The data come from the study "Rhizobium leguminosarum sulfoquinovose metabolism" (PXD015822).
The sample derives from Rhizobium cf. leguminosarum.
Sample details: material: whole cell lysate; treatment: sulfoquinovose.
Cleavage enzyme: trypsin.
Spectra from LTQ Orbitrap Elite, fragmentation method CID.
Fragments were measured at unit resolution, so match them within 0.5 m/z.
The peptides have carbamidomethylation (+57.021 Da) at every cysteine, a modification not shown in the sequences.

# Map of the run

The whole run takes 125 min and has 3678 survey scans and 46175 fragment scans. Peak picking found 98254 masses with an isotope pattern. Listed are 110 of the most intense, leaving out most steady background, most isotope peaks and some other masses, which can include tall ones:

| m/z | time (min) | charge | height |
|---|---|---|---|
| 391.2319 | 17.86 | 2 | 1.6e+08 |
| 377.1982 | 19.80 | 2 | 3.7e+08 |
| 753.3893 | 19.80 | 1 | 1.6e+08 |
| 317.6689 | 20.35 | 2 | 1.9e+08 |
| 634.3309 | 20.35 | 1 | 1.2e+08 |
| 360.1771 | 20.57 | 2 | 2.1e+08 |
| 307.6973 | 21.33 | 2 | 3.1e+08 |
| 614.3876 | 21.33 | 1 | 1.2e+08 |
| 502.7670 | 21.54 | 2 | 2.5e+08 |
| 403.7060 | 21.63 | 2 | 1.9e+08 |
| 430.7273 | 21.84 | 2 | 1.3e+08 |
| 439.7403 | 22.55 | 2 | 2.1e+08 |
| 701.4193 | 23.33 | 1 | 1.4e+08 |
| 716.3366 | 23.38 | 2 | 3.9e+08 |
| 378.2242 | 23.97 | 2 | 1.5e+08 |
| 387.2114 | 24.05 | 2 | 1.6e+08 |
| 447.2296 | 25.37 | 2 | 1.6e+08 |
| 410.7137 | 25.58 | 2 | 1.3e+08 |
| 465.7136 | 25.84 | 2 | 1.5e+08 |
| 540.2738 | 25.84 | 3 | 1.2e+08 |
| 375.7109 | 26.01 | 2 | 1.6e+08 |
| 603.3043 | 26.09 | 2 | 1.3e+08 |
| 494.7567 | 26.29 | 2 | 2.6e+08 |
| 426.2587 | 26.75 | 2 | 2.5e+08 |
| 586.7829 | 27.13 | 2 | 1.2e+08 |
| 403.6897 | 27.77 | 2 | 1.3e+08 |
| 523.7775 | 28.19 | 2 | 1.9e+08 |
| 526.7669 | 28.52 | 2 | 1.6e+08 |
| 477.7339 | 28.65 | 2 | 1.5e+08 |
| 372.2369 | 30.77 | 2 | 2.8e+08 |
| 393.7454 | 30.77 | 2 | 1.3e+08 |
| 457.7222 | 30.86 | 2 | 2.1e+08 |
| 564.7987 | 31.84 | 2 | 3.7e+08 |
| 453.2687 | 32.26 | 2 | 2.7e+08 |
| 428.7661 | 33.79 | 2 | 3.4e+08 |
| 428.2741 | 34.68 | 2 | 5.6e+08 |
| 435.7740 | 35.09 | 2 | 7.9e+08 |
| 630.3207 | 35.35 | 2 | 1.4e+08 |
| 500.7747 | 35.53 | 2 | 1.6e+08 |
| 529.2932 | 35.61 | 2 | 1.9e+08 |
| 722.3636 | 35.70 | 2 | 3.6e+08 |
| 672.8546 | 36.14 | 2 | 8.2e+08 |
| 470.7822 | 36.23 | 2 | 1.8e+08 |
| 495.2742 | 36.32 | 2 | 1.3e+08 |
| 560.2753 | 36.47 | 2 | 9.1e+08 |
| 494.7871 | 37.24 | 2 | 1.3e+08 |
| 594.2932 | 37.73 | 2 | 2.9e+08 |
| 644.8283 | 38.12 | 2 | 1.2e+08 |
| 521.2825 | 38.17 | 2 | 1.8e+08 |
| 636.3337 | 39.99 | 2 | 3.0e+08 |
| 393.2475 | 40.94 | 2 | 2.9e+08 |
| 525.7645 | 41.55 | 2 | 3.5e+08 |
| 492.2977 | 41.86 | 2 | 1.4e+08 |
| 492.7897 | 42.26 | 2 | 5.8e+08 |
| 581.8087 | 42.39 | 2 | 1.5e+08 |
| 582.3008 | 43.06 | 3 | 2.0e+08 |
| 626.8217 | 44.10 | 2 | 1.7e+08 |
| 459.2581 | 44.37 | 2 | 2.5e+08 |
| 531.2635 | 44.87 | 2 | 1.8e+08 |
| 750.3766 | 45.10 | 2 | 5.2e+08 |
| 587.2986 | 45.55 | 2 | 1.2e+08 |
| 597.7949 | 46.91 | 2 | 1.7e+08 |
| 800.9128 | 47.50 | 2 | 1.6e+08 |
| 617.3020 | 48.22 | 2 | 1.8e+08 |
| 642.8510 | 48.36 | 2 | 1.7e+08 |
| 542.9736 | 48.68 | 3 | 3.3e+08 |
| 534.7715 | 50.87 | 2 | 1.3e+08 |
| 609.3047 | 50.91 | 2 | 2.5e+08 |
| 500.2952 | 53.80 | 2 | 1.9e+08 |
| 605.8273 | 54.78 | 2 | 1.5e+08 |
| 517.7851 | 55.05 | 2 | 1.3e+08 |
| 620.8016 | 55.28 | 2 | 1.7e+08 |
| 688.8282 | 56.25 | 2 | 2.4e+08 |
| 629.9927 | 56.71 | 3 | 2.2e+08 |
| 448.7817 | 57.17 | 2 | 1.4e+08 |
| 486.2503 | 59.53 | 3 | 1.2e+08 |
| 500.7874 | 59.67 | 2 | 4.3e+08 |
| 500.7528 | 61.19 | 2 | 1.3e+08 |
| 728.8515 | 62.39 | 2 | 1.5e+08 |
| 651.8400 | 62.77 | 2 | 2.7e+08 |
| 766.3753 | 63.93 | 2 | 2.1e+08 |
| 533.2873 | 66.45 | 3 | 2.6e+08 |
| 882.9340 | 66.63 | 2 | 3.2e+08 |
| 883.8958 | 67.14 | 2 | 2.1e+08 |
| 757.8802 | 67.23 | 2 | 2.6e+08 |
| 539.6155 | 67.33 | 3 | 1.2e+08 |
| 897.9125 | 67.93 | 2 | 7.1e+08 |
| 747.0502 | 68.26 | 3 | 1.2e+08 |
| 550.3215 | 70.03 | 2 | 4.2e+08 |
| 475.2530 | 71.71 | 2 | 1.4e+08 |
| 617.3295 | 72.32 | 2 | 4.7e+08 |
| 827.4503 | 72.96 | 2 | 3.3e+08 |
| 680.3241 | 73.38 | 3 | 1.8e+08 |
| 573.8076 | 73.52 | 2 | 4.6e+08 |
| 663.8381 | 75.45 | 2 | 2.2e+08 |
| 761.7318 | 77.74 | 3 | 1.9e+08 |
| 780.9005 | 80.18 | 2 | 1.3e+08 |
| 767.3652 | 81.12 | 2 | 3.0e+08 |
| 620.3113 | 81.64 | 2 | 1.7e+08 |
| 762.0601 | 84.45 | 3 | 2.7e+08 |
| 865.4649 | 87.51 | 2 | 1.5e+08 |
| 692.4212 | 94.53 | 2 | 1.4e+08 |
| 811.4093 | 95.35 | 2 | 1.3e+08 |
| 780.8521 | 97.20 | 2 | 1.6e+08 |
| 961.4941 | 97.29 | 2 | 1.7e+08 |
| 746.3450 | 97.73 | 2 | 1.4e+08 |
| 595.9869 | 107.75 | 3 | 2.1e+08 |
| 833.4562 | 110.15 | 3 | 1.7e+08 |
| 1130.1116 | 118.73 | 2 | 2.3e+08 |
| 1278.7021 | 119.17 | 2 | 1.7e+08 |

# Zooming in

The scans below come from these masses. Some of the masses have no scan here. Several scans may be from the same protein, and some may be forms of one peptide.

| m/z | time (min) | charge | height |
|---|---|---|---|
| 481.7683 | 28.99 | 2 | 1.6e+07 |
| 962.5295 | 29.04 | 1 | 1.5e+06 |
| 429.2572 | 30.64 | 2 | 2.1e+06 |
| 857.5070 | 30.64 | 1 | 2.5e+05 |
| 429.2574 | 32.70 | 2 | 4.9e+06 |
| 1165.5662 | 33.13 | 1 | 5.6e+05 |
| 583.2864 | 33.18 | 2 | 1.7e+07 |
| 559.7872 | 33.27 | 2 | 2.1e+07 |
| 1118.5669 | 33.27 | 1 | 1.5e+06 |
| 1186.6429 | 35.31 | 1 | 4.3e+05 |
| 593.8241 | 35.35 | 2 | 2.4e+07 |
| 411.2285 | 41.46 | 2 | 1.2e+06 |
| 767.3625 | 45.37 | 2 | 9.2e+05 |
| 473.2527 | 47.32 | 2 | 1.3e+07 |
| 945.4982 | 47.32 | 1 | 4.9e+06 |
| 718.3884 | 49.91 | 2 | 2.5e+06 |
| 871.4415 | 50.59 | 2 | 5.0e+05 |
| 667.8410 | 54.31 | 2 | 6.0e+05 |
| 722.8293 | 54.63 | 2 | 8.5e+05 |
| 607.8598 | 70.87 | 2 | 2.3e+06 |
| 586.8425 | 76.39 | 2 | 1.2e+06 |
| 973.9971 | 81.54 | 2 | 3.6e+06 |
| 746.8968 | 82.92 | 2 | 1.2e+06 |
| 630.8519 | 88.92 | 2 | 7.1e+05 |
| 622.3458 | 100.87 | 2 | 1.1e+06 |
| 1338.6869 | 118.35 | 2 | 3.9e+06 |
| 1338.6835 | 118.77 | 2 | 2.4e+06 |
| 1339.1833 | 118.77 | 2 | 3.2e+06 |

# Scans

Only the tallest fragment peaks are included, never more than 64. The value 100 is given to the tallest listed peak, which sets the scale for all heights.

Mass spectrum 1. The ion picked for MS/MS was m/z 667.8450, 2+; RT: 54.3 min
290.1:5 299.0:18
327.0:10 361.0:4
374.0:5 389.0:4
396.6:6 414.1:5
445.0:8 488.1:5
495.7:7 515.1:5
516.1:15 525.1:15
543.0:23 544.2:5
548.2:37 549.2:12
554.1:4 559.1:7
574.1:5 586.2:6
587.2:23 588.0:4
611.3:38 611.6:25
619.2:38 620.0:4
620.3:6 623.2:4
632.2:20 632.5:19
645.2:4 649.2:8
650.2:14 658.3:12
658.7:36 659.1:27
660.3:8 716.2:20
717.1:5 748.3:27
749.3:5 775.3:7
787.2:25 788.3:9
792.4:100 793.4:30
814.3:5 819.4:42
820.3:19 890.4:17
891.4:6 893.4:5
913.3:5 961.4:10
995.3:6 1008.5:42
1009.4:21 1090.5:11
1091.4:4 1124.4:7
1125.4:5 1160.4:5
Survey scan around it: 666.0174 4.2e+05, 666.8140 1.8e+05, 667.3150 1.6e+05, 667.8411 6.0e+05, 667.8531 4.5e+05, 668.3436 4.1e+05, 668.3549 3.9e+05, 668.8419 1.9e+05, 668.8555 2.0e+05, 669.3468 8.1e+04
Match: MLEAAAEAPLYR
P(correct): 0.90
Protein: Putative N-formylglutamate amidohydrolase (GGE66_004602, A0A7W9ZXN6, Rhizobium leguminosarum)
What each peak is: y(4) = 548.2 | y(5) = 619.2 | y(6) = 748.3 | y(7) = 819.4 | y(8) = 890.4 | y(9) = 961.4 | y(10) = 1090.5 | b(3) = 374.0 | b(4) = 445.0 | b(5) = 516.1 | b(6) = 587.2 | b(7) = 716.2 | b(8) = 787.2 | b(11) = 1160.4 | a(5) = 488.1 | prec-18^2 = 658.7 | y(4) 13C = 549.2 | b(6) 13C = 588.0 | y(5) 13C = 620.0 | b(7) 13C = 717.1 | y(6) 13C = 749.3 | b(8) 13C = 788.3 | y(7) 13C = 820.3 | y(8) 13C = 891.4 | y(10) 13C = 1091.4

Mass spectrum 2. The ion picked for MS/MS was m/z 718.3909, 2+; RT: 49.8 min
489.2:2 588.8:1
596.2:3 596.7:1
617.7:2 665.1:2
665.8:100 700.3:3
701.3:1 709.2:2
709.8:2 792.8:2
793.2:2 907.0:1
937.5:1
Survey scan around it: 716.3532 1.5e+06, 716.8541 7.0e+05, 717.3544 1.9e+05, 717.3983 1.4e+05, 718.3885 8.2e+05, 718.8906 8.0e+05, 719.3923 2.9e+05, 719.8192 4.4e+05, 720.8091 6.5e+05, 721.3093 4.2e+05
Match: no peptide assigned

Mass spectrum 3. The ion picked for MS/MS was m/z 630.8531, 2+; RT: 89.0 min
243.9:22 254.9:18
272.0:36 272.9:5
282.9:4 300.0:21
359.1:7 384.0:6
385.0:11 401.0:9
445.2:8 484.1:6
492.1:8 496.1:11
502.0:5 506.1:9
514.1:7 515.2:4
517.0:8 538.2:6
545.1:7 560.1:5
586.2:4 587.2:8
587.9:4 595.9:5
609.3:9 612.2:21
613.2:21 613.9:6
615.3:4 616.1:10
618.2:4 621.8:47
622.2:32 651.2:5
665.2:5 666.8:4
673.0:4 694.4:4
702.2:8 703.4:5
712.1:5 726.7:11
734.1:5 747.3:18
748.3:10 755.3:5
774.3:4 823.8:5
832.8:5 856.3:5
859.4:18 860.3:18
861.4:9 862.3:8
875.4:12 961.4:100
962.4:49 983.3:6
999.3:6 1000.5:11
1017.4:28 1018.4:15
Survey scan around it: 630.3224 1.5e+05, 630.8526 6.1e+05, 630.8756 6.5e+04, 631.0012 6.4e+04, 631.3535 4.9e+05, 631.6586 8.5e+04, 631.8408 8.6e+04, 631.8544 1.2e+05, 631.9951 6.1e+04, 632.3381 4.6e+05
Match: WITIIQFDPK
P(correct): 0.99
Protein: Nodulation protein N (A4U53_05070, A0A179BHF4, Rhizobium leguminosarum)
What each peak is: y(2) = 243.9 | y(3) = 359.1 | y(4) = 506.1 | y(6) = 747.3 | y(7) = 860.3 | y(8) = 961.4 | b(2) = 300.0 | b(3) = 401.0 | b(4) = 514.1 | b(6) = 755.3 | b(8) = 1017.4 | y(5)-18 = 616.1 | b(4)-18 = 496.1 | b(8)-18 = 999.3 | a(2) = 272.0 | prec-18^2 = 621.8 | y(6) 13C = 748.3 | y(7) 13C = 861.4 | y(8) 13C = 962.4 | b(8) 13C = 1018.4

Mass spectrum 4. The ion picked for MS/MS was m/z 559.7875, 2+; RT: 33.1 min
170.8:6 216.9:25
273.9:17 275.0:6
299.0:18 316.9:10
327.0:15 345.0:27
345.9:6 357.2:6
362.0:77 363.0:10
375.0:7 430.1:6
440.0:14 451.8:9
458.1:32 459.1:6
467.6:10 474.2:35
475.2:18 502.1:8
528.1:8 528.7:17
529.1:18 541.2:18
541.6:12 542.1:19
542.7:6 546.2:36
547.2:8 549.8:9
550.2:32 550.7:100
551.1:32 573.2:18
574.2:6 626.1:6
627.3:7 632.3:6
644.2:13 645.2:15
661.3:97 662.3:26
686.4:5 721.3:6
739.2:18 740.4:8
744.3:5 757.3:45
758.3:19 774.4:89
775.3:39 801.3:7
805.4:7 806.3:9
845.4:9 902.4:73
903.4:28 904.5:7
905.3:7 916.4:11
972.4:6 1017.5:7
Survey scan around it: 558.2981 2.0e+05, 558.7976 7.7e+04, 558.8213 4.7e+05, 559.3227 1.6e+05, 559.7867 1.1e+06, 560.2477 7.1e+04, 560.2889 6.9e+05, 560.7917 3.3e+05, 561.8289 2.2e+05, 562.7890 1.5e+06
Match: TDGALDAISQK
P(correct): 0.99
Protein: Transporter substrate-binding domain-containing protein (HLI17_03445, A0A7Y2R171, Rhizobium laguerreae)
What each peak is: y(3) = 362.0 | y(4) = 475.2 | y(5) = 546.2 | y(6) = 661.3 | y(7) = 774.4 | y(8) = 845.4 | y(9) = 902.4 | y(9)^2 = 451.8 | y(10) = 1017.5 | b(2) = 216.9 | b(4) = 345.0 | b(5) = 458.1 | b(6) = 573.2 | b(7) = 644.2 | b(8) = 757.3 | b(10) = 972.4 | b(4)-18 = 327.0 | b(5)-18 = 440.0 | b(7)-18 = 626.1 | b(8)-18 = 739.2 | a(4) = 316.9 | a(5) = 430.1 | b(3) or y(5)^2 = 273.9 | prec-18^2 = 550.7 | y(3) 13C = 363.0 | b(5) 13C = 459.1 | y(5) 13C = 547.2 | b(6) 13C = 574.2 | y(6) 13C = 662.3 | b(8)-18 13C = 740.4 | b(8) 13C = 758.3 | y(7) 13C = 775.3 | y(9) 13C = 903.4

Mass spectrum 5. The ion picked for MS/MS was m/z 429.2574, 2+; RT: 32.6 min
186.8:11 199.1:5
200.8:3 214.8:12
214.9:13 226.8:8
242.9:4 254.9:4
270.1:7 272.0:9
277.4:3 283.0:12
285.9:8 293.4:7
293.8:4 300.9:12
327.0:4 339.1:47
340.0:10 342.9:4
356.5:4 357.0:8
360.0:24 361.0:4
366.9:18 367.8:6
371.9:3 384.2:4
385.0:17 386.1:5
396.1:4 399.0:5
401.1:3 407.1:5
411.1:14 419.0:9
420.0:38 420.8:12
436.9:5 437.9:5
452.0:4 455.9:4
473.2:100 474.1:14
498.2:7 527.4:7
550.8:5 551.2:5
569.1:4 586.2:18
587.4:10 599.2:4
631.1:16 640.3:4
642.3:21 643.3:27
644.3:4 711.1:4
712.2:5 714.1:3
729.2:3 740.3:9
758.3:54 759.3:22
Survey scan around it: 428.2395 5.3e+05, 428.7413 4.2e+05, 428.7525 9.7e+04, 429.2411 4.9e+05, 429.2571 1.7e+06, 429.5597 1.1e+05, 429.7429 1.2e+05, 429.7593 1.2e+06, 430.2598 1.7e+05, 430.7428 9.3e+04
Match: VN(deam)GIIAAAK
P(correct): 0.99
Protein: Transporter substrate-binding domain-containing protein (HLI17_03445, A0A7Y2R171, Rhizobium laguerreae)
What each peak is: y(4) = 360.0 | y(5) = 473.2 | y(6) = 586.2 | y(7) = 643.3 | y(8) = 758.3 | b(2) = 214.9 | b(3) = 272.0 | b(4) = 385.0 | b(5) = 498.2 | b(6) = 569.1 | b(7) = 640.3 | y(8)-18 = 740.3 | b(3)-17 = 254.9 | b(6)-18 = 551.2 | prec-18^2 = 420.0 | y(4) 13C = 361.0 | b(4) 13C = 386.1 | y(5) 13C = 474.1 | y(7) 13C = 644.3 | y(8) 13C = 759.3

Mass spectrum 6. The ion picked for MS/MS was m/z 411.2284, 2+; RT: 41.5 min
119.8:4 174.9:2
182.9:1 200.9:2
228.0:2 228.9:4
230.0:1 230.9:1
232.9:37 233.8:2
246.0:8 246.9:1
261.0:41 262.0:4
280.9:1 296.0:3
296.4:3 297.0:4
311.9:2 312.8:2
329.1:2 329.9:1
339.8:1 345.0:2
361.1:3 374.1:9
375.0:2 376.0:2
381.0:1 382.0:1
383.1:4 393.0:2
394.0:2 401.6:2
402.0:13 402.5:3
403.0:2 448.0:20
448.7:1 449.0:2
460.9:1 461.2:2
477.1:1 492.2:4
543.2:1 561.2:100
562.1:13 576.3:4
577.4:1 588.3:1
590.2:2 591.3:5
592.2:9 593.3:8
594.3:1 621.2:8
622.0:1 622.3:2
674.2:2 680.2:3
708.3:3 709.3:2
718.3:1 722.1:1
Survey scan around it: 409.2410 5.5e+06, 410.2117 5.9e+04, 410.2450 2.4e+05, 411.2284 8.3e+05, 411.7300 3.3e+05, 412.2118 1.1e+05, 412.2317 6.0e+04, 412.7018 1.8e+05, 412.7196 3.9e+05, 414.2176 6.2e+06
Match: FLLSDAR
P(correct): 0.99
Protein: Nodulation protein N (A4U53_05070, A0A179BHF4, Rhizobium leguminosarum)
What each peak is: y(1) = 174.9 | y(2) = 246.0 | y(3) = 361.1 | y(4) = 448.0 | y(5) = 561.2 | b(2) = 261.0 | b(3) = 374.1 | b(4) = 461.2 | b(5) = 576.3 | y(2)-18 = 228.0 | y(2)-17 = 228.9 | a(2) = 232.9 | prec-18^2 = 402.0 | b(3) 13C = 375.0 | y(5) 13C = 562.1 | b(5) 13C = 577.4

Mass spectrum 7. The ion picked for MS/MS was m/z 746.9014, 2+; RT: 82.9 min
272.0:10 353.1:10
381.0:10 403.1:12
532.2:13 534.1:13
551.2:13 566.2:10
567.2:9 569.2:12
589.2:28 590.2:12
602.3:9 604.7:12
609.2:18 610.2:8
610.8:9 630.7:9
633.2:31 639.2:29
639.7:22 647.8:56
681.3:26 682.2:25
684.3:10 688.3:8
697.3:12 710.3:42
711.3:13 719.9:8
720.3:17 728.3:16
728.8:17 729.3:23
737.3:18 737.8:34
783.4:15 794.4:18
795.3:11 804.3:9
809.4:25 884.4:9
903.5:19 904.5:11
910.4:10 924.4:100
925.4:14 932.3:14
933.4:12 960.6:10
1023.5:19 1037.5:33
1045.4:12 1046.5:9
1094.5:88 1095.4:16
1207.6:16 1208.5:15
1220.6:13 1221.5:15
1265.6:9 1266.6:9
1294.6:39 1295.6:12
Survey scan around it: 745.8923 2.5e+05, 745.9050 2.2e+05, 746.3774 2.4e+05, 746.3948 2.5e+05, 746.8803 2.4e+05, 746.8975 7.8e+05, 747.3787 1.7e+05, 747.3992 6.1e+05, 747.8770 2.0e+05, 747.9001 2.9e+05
Match: VVSLGIDVTDEFAK
P(correct): 0.90
Protein: DUF4424 domain-containing protein (A4U53_29590, A0A179BH90, Rhizobium leguminosarum)
What each peak is: y(5) = 609.2 | y(6) = 710.3 | y(7) = 809.4 | y(8) = 924.4 | y(9) = 1037.5 | y(10) = 1094.5 | y(11) = 1207.6 | y(12) = 1294.6 | y(12)^2 = 647.8 | y(13)^2 = 697.3 | b(6) = 569.2 | b(7) = 684.3 | b(8) = 783.4 | b(9) = 884.4 | prec-18^2 = 737.8 | y(5) 13C = 610.2 | y(6) 13C = 711.3 | y(8) 13C = 925.4 | y(10) 13C = 1095.4 | y(11) 13C = 1208.5 | y(12) 13C = 1295.6

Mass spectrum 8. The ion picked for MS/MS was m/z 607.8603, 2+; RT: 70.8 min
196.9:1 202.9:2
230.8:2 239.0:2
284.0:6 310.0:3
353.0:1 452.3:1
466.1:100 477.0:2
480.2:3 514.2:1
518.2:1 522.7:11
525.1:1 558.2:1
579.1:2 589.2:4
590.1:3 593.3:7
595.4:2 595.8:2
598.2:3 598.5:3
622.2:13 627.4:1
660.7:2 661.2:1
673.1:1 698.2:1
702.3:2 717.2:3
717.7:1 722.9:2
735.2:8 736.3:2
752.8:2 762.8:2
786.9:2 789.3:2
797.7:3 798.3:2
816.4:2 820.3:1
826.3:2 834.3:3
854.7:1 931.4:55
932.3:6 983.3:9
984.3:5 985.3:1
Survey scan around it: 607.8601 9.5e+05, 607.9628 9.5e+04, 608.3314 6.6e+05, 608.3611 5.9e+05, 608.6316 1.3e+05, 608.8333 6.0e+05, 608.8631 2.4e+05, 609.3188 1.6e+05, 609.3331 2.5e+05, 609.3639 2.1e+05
Match: LGIPVLPYSQK
P(correct): 0.95
Protein: DUF4424 domain-containing protein (A4U53_29590, A0A179BH90, Rhizobium leguminosarum)
What each peak is: y(5) = 622.2 | y(6) = 735.2 | y(7) = 834.3 | y(8) = 931.4 | y(8)^2 = 466.1 | y(9)^2 = 522.7 | b(3) = 284.0 | b(5) = 480.2 | b(6) = 593.3 | y(6)-18 = 717.2 | y(6) 13C = 736.3 | y(8) 13C = 932.3

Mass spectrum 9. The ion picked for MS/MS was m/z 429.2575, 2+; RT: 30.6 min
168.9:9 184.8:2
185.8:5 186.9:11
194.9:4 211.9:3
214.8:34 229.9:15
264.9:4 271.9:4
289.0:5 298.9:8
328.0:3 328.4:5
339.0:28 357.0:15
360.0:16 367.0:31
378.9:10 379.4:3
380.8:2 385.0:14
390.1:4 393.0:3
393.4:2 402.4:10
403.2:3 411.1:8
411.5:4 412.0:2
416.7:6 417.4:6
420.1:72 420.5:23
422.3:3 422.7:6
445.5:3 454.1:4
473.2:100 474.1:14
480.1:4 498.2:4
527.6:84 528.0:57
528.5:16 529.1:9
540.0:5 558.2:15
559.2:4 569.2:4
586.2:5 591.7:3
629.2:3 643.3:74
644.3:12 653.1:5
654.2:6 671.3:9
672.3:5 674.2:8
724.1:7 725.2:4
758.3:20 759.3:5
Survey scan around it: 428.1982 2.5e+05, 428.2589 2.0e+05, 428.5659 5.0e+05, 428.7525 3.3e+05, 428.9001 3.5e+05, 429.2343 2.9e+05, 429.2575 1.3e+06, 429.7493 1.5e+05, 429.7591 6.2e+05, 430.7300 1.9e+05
Same precursor as scan 5, but 2 min earlier. Shared peaks include scan 5's b(4), b(5), b(6), y(4), y(5), y(6), y(7) and y(8).
Match: VN(deam)GIIAAAK
P(correct): 0.99
Protein: Transporter substrate-binding domain-containing protein (HLI17_03445, A0A7Y2R171, Rhizobium laguerreae)
What each peak is: y(3) = 289.0 | y(4) = 360.0 | y(5) = 473.2 | y(6) = 586.2 | y(7) = 643.3 | y(8) = 758.3 | b(2) = 214.8 | b(4) = 385.0 | b(5) = 498.2 | b(6) = 569.2 | b(4)-18 = 367.0 | b(5)-18 = 480.1 | a(2) = 186.9 | a(4) = 357.0 | prec-18^2 = 420.1 | y(5) 13C = 474.1 | y(7) 13C = 644.3 | y(8) 13C = 759.3

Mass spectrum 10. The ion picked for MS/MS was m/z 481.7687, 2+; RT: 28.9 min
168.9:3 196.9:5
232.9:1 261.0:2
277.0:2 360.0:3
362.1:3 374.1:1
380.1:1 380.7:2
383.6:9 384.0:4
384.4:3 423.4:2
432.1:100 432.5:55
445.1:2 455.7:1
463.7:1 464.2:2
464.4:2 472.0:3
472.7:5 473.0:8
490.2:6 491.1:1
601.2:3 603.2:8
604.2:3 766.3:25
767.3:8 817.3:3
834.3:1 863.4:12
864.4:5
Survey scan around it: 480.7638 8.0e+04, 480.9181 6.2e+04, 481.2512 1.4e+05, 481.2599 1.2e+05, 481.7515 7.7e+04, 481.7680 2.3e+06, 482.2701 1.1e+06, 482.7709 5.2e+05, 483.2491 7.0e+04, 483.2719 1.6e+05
Match: VPYLQTNK
P(correct): 0.99
Protein: Transporter substrate-binding domain-containing protein (HLI17_03445, A0A7Y2R171, Rhizobium laguerreae)
What each peak is: y(2) = 261.0 | y(3) = 362.1 | y(4) = 490.2 | y(5) = 603.2 | y(6) = 766.3 | y(6)^2 = 383.6 | y(7) = 863.4 | y(7)^2 = 432.1 | b(2) = 196.9 | b(3) = 360.0 | b(5) = 601.2 | y(4)-18 = 472.0 | a(2) = 168.9 | a(4) = 445.1 | prec-18^2 = 472.7 | y(4) 13C = 491.1 | y(5) 13C = 604.2 | y(6) 13C = 767.3 | y(7) 13C = 864.4

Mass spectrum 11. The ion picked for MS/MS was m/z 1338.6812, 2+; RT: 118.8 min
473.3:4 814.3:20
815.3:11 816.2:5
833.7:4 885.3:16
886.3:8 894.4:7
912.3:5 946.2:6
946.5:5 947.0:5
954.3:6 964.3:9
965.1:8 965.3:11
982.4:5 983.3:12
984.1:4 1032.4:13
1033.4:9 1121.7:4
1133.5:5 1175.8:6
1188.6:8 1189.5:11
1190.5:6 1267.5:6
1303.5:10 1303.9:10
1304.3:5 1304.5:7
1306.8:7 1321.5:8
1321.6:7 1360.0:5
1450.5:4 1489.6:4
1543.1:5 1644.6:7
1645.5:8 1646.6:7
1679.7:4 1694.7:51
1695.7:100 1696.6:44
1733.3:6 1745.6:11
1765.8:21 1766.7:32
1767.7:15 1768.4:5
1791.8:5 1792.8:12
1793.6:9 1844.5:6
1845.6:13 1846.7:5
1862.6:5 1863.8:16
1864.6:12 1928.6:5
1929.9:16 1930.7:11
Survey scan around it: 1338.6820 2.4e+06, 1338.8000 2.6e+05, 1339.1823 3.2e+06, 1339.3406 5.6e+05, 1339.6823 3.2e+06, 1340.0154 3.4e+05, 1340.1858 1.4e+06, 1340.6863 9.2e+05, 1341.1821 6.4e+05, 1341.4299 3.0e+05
Match: VIDFTTAYAPFFN(deam)GVFAPADLSIAK
P(correct): 0.85
Protein: Transporter substrate-binding domain-containing protein (HLI17_03445, A0A7Y2R171, Rhizobium laguerreae)
What each peak is: y(8) = 814.3 | y(9) = 885.3 | y(10) = 1032.4 | y(12) = 1188.6 | y(13) = 1303.5 | y(14) = 1450.5 | y(16) = 1694.7 | y(17) = 1765.8 | b(9) = 982.4 | b(15) = 1644.6 | b(16) = 1791.8 | b(17) = 1862.6 | b(9)-18 = 964.3 | b(17)-17 = 1845.6 | a(9) = 954.3 | b(9)-17 or y(18)^2 = 965.3 | y(8) 13C = 815.3 | y(9) 13C = 886.3 | y(10) 13C = 1033.4 | b(15) 13C = 1645.5 | b(17)-17 13C = 1846.7

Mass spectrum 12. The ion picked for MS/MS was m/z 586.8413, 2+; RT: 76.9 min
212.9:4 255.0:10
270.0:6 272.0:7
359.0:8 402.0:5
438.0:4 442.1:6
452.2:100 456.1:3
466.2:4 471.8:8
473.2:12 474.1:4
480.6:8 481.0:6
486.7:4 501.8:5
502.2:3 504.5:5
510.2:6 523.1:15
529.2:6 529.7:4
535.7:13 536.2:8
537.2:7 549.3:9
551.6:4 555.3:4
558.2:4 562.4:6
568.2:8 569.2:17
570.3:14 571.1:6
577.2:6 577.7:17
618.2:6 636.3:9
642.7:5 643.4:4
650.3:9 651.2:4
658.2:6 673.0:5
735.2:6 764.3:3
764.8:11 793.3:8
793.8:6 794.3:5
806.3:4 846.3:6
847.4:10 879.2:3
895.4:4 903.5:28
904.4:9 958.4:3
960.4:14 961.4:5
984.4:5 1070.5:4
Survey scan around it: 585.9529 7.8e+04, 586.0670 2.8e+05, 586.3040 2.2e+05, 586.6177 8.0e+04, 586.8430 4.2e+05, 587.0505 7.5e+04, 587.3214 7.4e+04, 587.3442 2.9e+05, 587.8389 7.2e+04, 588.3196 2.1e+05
Match: LGVPAVLGGFSR
P(correct): 0.99
Protein: N-formylglutamate amidohydrolase (A4A59_14610, A0A154IL20, Rhizobium leguminosarum)
What each peak is: y(4) = 466.2 | y(5) = 523.1 | y(6) = 636.3 | y(7) = 735.2 | y(8) = 806.3 | y(9) = 903.5 | y(9)^2 = 452.2 | b(3) = 270.0 | b(7) = 650.3 | b(9) = 764.3 | y(6)-18 = 618.2 | y(10)-18 = 984.4 | prec-18^2 = 577.7 | b(7) 13C = 651.2 | y(9) 13C = 904.4

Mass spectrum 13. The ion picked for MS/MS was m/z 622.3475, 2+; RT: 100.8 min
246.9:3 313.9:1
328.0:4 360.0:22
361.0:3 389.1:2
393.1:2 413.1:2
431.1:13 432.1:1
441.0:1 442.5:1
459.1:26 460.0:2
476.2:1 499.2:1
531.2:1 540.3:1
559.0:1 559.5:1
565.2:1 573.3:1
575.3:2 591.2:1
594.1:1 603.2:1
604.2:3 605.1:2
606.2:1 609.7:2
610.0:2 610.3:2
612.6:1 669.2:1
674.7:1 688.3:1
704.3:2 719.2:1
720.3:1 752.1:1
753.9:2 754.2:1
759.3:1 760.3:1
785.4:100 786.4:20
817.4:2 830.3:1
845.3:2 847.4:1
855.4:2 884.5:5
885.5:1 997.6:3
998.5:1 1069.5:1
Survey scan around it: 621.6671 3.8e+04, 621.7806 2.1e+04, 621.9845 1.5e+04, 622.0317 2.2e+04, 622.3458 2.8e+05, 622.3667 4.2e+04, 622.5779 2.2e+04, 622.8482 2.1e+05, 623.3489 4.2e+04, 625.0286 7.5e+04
Match: MDLVPLWTLR
P(correct): 0.99
Protein: DUF4424 domain-containing protein (A4U53_29590, A0A179BH90, Rhizobium leguminosarum)
What each peak is: y(4) = 575.3 | y(6) = 785.4 | y(6)^2 = 393.1 | y(7) = 884.5 | y(8) = 997.6 | b(2) = 246.9 | b(3) = 360.0 | b(4) = 459.1 | a(4) = 431.1 | b(3) 13C = 361.0 | b(4) 13C = 460.0 | y(6) 13C = 786.4 | y(7) 13C = 885.5 | y(8) 13C = 998.5

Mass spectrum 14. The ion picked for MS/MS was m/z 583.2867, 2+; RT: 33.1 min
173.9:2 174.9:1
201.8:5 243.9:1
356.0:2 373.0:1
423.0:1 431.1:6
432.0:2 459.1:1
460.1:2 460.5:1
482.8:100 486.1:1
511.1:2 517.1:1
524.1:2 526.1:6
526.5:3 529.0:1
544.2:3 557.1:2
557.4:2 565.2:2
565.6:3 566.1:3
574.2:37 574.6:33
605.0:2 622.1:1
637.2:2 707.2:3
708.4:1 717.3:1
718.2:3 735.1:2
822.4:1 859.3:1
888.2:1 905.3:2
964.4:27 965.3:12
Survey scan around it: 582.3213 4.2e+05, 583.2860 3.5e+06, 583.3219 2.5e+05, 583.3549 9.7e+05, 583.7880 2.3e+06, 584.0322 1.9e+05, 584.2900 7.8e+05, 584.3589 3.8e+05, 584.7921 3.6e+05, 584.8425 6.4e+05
Match: NSPCYIGLNK
P(correct): 0.99
Protein: Transporter substrate-binding domain-containing protein (HLI17_03445, A0A7Y2R171, Rhizobium laguerreae)
What each peak is: y(4) = 431.1 | y(5) = 544.2 | y(8) = 964.4 | y(8)^2 = 482.8 | b(2) = 201.8 | b(5) = 622.1 | b(6) = 735.1 | b(8) = 905.3 | b(6)-17 = 718.2 | a(2) = 173.9 | prec-18^2 = 574.2 | y(4) 13C = 432.0 | y(8) 13C = 965.3

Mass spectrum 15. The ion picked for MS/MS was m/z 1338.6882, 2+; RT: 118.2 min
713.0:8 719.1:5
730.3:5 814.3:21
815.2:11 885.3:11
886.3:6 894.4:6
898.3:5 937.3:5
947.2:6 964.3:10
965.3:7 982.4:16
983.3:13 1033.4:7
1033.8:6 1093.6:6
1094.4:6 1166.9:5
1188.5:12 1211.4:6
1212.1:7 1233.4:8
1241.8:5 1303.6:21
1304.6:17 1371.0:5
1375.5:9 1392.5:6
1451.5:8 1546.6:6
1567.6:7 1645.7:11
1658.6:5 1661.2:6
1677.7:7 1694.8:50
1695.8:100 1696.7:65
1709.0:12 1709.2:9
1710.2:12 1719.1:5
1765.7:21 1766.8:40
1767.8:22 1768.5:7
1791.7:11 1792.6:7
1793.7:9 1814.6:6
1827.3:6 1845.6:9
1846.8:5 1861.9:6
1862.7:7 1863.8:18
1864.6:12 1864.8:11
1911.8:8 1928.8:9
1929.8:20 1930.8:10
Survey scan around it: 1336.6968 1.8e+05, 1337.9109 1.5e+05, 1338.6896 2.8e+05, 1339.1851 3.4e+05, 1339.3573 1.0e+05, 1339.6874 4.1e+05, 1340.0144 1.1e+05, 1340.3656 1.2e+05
The same precursor as scan 11. Shared peaks include scan 11's b(9), b(16), y(8), y(9), y(12), y(13), y(16) and y(17).
Match: VIDFTTAYAPFFN(deam)GVFAPADLSIAK
P(correct): 0.80
Protein: Transporter substrate-binding domain-containing protein (HLI17_03445, A0A7Y2R171, Rhizobium laguerreae), if the peptide is right
What each peak is: y(8) = 814.3 | y(9) = 885.3 | y(12) = 1188.5 | y(13) = 1303.6 | y(16) = 1694.8 | y(17) = 1765.7 | y(18) = 1928.8 | b(9) = 982.4 | b(16) = 1791.7 | y(16)-17 = 1677.7 | y(18)-17 = 1911.8 | b(7)-18 = 730.3 | b(9)-18 = 964.3 | y(8) 13C = 815.2 | y(9) 13C = 886.3 | b(9)-18 13C = 965.3 | y(13) 13C = 1304.6 | b(16) 13C = 1792.6

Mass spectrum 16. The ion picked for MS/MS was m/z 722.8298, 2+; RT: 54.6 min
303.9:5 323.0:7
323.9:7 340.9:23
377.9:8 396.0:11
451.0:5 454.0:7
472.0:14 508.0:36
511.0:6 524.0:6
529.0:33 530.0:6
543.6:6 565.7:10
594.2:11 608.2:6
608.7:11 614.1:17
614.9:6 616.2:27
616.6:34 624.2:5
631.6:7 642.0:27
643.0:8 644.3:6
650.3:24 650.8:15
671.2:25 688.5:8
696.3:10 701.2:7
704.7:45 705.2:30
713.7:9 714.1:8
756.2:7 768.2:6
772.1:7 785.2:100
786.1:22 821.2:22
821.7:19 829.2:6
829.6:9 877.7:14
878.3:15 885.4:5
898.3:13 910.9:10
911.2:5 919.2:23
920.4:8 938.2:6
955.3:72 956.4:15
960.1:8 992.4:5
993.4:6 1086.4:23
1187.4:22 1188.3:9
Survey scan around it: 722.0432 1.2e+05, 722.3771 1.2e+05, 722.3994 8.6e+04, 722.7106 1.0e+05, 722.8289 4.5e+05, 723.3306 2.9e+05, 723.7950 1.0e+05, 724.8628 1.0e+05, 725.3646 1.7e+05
Match: EQTMGINYGFER
P(correct): 0.99
Protein: Nodulation protein N (A4U53_05070, A0A179BHF4, Rhizobium leguminosarum)
What each peak is: y(2) = 303.9 | y(3) = 451.0 | y(4) = 508.0 | y(5) = 671.2 | y(6) = 785.2 | y(7) = 898.3 | y(8) = 955.3 | y(9) = 1086.4 | y(9)^2 = 543.6 | y(10) = 1187.4 | y(10)^2 = 594.2 | y(6)-17 = 768.2 | y(8)-17 = 938.2 | b(4)-18 = 472.0 | b(5)-18 = 529.0 | b(7)-18 = 756.2 | b(8)-18 = 919.2 | prec-18^2 = 713.7 | y(6) 13C = 786.1 | y(8) 13C = 956.4 | y(10) 13C = 1188.3

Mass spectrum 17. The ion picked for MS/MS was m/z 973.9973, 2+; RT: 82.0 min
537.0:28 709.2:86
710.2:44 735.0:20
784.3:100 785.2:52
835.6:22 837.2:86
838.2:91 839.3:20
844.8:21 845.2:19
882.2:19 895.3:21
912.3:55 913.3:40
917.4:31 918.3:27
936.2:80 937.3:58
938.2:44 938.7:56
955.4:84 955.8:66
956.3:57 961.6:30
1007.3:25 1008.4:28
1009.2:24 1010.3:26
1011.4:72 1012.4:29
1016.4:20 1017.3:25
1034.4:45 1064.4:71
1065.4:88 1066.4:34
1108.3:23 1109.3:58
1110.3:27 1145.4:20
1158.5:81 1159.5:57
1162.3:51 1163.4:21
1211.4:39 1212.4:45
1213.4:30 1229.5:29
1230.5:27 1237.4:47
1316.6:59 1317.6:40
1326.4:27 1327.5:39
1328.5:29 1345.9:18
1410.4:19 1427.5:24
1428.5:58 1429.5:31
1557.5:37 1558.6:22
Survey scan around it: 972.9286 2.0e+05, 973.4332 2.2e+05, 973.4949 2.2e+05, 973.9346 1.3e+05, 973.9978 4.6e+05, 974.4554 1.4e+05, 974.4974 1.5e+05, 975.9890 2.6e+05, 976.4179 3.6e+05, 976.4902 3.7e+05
Match: no reliable match

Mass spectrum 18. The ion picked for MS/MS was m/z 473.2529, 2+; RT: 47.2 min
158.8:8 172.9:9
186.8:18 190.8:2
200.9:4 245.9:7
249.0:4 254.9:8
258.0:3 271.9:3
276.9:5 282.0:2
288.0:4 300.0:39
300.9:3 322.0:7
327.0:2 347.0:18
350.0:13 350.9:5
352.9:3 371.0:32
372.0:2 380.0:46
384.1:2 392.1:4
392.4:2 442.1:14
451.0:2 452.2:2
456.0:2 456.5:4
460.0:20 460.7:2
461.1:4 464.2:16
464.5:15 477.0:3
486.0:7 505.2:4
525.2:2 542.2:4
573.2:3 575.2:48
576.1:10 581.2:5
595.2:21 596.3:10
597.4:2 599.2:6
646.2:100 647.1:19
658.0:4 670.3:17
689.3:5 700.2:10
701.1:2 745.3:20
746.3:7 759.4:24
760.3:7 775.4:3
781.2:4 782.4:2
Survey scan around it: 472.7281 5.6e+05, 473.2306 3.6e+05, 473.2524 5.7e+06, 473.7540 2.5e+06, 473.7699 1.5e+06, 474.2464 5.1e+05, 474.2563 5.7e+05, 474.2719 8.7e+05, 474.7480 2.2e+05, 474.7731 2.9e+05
Match: DALADITAR
P(correct): 0.99
Protein: Transporter substrate-binding domain-containing protein (HLI17_03445, A0A7Y2R171, Rhizobium laguerreae)
What each peak is: y(2) = 245.9 | y(3) = 347.0 | y(4) = 460.0 | y(5) = 575.2 | y(5)^2 = 288.0 | y(6) = 646.2 | y(7) = 759.4 | y(7)^2 = 380.0 | b(2) = 186.8 | b(3) = 300.0 | b(4) = 371.0 | b(5) = 486.0 | b(6) = 599.2 | b(7) = 700.2 | y(4)-18 = 442.1 | b(3)-18 = 282.0 | b(4)-18 = 352.9 | b(6)-18 = 581.2 | a(2) = 158.8 | a(3) = 271.9 | prec-18^2 = 464.2 | b(4) 13C = 372.0 | y(5) 13C = 576.1 | y(6) 13C = 647.1 | b(7) 13C = 701.1 | y(7) 13C = 760.3

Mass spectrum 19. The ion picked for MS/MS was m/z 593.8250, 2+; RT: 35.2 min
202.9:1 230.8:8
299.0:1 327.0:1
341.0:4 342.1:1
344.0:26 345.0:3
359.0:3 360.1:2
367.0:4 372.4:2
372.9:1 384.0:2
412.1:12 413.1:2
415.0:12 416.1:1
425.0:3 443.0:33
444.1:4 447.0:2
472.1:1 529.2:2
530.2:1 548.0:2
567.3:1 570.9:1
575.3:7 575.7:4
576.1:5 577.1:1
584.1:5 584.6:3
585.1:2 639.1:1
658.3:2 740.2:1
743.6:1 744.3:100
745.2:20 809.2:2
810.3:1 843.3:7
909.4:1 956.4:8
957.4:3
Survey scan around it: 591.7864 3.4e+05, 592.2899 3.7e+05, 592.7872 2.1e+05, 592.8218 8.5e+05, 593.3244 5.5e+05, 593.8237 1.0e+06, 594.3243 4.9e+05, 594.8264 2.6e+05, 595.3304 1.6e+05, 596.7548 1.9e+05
Match: TELVPVTSANR
P(correct): 0.99
Protein: Transporter substrate-binding domain-containing protein (HLI17_03445, A0A7Y2R171, Rhizobium laguerreae)
What each peak is: y(4) = 447.0 | y(7) = 744.3 | y(8) = 843.3 | y(9) = 956.4 | b(2) = 230.8 | b(3) = 344.0 | b(4) = 443.0 | b(7) = 740.2 | b(4)-18 = 425.0 | a(4) = 415.0 | prec-18^2 = 584.6 | b(4) 13C = 444.1 | y(7) 13C = 745.2 | y(9) 13C = 957.4

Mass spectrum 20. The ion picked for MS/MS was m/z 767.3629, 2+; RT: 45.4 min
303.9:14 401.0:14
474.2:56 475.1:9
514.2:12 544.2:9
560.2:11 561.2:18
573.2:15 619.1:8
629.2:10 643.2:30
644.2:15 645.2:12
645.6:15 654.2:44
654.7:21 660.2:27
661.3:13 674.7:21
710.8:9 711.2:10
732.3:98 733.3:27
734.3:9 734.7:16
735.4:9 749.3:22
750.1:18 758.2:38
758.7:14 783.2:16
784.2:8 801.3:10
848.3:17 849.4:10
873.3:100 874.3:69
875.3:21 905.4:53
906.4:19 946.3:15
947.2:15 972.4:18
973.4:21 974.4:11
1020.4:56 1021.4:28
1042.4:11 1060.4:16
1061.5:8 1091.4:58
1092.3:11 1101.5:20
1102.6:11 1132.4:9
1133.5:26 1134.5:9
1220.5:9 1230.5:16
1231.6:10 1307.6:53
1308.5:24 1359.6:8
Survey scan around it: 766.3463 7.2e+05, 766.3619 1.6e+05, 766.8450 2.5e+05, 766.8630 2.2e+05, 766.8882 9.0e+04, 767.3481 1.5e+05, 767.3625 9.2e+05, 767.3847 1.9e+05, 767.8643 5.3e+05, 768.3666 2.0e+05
Match: ILSEADGDCVGIER
P(correct): 0.99
Protein: Putative N-formylglutamate amidohydrolase (GGE66_004602, A0A7W9ZXN6, Rhizobium leguminosarum)
What each peak is: y(4) = 474.2 | y(5) = 573.2 | y(6) = 733.3 | y(7) = 848.3 | y(8) = 905.4 | y(9) = 1020.4 | y(10) = 1091.4 | y(11) = 1220.5 | y(12) = 1307.6 | y(12)^2 = 654.2 | y(13)^2 = 710.8 | b(5) = 514.2 | b(6) = 629.2 | b(8) = 801.3 | b(10) = 1060.4 | b(12) = 1230.5 | b(13) = 1359.6 | b(8)-18 = 783.2 | b(10)-18 = 1042.4 | prec-18^2 = 758.2 | y(4) 13C = 475.1 | y(6) 13C = 734.3 | b(8)-18 13C = 784.2 | y(7) 13C = 849.4 | y(8) 13C = 906.4 | y(9) 13C = 1021.4 | b(10) 13C = 1061.5 | y(10) 13C = 1092.3 | b(12) 13C = 1231.6 | y(12) 13C = 1308.5

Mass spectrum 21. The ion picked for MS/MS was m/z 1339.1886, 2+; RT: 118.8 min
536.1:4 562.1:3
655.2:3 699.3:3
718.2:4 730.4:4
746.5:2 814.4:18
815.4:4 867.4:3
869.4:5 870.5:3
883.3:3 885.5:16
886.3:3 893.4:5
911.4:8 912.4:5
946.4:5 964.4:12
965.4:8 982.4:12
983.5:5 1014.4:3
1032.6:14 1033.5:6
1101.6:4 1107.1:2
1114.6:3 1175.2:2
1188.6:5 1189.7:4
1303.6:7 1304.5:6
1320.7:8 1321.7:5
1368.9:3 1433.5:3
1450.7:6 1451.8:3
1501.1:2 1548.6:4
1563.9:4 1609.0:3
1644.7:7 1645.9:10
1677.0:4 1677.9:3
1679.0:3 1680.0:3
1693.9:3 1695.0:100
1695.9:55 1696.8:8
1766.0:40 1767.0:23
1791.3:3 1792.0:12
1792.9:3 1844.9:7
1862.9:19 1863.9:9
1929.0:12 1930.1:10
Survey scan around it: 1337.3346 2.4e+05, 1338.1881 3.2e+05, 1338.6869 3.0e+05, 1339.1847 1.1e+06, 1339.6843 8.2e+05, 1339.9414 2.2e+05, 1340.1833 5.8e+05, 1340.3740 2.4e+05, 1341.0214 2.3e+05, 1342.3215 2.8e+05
Match: VIDFTTAYAPFFN(deam)GVFAPADLSIAK at M+1
P(correct): 0.90
Protein: Transporter substrate-binding domain-containing protein (HLI17_03445, A0A7Y2R171, Rhizobium laguerreae)
What each peak is: y(8) = 814.4 | y(9) = 885.5 | y(10) = 1032.6 | y(12) = 1188.6 | y(13) = 1303.6 | y(14) = 1450.7 | y(16) = 1695.0 | y(17) = 1766.0 | y(18) = 1929.0 | y(21)^2 = 1101.6 | y(22)^2 = 1175.2 | b(8) = 911.4 | b(9) = 982.4 | b(15) = 1644.7 | b(16) = 1792.0 | b(17) = 1862.9 | y(11)-17 = 1114.6 | y(16)-18 = 1677.0 | b(7)-18 = 730.4 | b(8)-18 = 893.4 | b(9)-18 = 964.4 | b(17)-18 = 1844.9 | y(8) 13C = 815.4 | y(9) 13C = 886.3 | b(8) 13C = 912.4 | b(9)-18 13C = 965.4 | b(9) 13C = 983.5 | y(10) 13C = 1033.5 | y(12) 13C = 1189.7 | y(13) 13C = 1304.5 | y(14) 13C = 1451.8 | y(16) 13C = 1695.9 | y(17) 13C = 1767.0 | b(16) 13C = 1792.9 | b(17) 13C = 1863.9 | y(18) 13C = 1930.1

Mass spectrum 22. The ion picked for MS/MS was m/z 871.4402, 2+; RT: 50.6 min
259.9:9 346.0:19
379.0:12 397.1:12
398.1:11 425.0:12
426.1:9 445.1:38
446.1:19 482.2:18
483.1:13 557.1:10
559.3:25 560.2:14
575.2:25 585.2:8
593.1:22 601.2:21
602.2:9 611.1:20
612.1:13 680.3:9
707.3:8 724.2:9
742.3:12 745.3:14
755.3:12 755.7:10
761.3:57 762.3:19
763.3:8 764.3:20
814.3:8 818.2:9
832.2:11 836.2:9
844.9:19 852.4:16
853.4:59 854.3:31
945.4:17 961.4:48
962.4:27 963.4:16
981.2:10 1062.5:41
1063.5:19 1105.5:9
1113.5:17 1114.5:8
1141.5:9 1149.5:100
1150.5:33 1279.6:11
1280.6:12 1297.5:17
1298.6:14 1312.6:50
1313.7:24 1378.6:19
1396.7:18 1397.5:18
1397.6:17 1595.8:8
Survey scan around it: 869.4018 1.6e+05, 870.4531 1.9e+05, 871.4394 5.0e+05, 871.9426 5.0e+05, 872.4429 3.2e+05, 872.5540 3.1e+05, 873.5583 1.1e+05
Match: LTSGAYSTSICGVVAQK
P(correct): 0.99
Protein: Cell wall hydrolase (HLI17_01825, A0A7Y2R0D9, Rhizobium laguerreae)
What each peak is: y(3) = 346.0 | y(4) = 445.1 | y(6) = 601.2 | y(7) = 761.3 | y(9) = 961.4 | y(10) = 1062.5 | y(11) = 1149.5 | y(12) = 1312.6 | b(6) = 593.1 | b(7) = 680.3 | b(11) = 1141.5 | b(13) = 1297.5 | b(14) = 1396.7 | b(16) = 1595.8 | b(6)-18 = 575.2 | b(13)-18 = 1279.6 | b(14)-18 = 1378.6 | y(15)^2 or b(8)-17 = 764.3 | y(6) 13C = 602.2 | y(7) 13C = 762.3 | y(9) 13C = 962.4 | y(10) 13C = 1063.5 | y(11) 13C = 1150.5 | b(13) 13C = 1298.6 | y(12) 13C = 1313.7

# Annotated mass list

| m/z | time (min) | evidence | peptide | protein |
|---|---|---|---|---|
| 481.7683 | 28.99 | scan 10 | VPYLQTNK | Transporter substrate-binding domain-containing protein (A0A7Y2R171) |
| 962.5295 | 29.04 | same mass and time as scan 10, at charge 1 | VPYLQTNK | Transporter substrate-binding domain-containing protein (A0A7Y2R171) |
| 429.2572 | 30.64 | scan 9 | VN(deam)GIIAAAK | Transporter substrate-binding domain-containing protein (A0A7Y2R171) |
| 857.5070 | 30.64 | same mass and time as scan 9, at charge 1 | VN(deam)GIIAAAK | Transporter substrate-binding domain-containing protein (A0A7Y2R171) |
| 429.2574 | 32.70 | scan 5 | VN(deam)GIIAAAK | Transporter substrate-binding domain-containing protein (A0A7Y2R171) |
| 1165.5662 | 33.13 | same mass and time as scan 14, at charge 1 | NSPCYIGLNK | Transporter substrate-binding domain-containing protein (A0A7Y2R171) |
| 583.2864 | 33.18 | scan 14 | NSPCYIGLNK | Transporter substrate-binding domain-containing protein (A0A7Y2R171) |
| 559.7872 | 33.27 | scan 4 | TDGALDAISQK | Transporter substrate-binding domain-containing protein (A0A7Y2R171) |
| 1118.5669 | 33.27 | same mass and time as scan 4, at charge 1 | TDGALDAISQK | Transporter substrate-binding domain-containing protein (A0A7Y2R171) |
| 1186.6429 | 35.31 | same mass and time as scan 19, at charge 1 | TELVPVTSANR | Transporter substrate-binding domain-containing protein (A0A7Y2R171) |
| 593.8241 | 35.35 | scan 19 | TELVPVTSANR | Transporter substrate-binding domain-containing protein (A0A7Y2R171) |
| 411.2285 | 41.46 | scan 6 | FLLSDAR | Nodulation protein N (A0A179BHF4) |
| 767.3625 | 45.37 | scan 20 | ILSEADGDCVGIER | Putative N-formylglutamate amidohydrolase (A0A7W9ZXN6) |
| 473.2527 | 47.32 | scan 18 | DALADITAR | Transporter substrate-binding domain-containing protein (A0A7Y2R171) |
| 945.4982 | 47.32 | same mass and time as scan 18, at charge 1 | DALADITAR | Transporter substrate-binding domain-containing protein (A0A7Y2R171) |
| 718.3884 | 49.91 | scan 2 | unassigned | - |
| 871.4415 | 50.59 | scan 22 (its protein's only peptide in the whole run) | LTSGAYSTSICGVVAQK | Cell wall hydrolase (A0A7Y2R0D9) (rests on one peptide) |
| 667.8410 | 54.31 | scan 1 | MLEAAAEAPLYR | Putative N-formylglutamate amidohydrolase (A0A7W9ZXN6) |
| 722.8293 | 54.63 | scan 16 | EQTMGINYGFER | Nodulation protein N (A0A179BHF4) |
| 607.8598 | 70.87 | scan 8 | LGIPVLPYSQK | DUF4424 domain-containing protein (A0A179BH90) |
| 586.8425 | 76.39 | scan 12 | LGVPAVLGGFSR | N-formylglutamate amidohydrolase (A0A154IL20) |
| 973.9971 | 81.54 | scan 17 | unassigned | - |
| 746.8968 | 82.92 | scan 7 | VVSLGIDVTDEFAK | DUF4424 domain-containing protein (A0A179BH90) |
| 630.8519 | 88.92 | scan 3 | WITIIQFDPK | Nodulation protein N (A0A179BHF4) |
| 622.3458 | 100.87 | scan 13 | MDLVPLWTLR | DUF4424 domain-containing protein (A0A179BH90) |
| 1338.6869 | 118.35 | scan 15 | VIDFTTAYAPFFN(deam)GVFAPADLSIAK (uncertain) | Transporter substrate-binding domain-containing protein (A0A7Y2R171), if the peptide is right |
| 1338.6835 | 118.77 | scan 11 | VIDFTTAYAPFFN(deam)GVFAPADLSIAK | Transporter substrate-binding domain-containing protein (A0A7Y2R171) |
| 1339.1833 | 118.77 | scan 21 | VIDFTTAYAPFFN(deam)GVFAPADLSIAK at M+1 | Transporter substrate-binding domain-containing protein (A0A7Y2R171) |

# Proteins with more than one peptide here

- Scans 1 and 20: 2 peptides of Putative N-formylglutamate amidohydrolase (GGE66_004602, A0A7W9ZXN6, Rhizobium leguminosarum). These scans cover residues 11-24 and 187-198 of its 259 residues.
- Scans 3, 6 and 16: 3 peptides of Nodulation protein N (A4U53_05070, A0A179BHF4, Rhizobium leguminosarum). These scans cover residues 84-95, 112-118 and 147-156 of its 162 residues.
- Scans 4, 5, 9, 10, 11, 14, 18, 19 and 21: 7 peptides of Transporter substrate-binding domain-containing protein (HLI17_03445, A0A7Y2R171, Rhizobium laguerreae). These scans cover residues 26-34, 76-94, 111-135, 214-223 and 232-251 of its 261 residues. Scan 15 may belong here too.
- Scans 7, 8 and 13: 3 peptides of DUF4424 domain-containing protein (A4U53_29590, A0A179BH90, Rhizobium leguminosarum). These scans cover residues 116-140 and 176-185 of its 335 residues.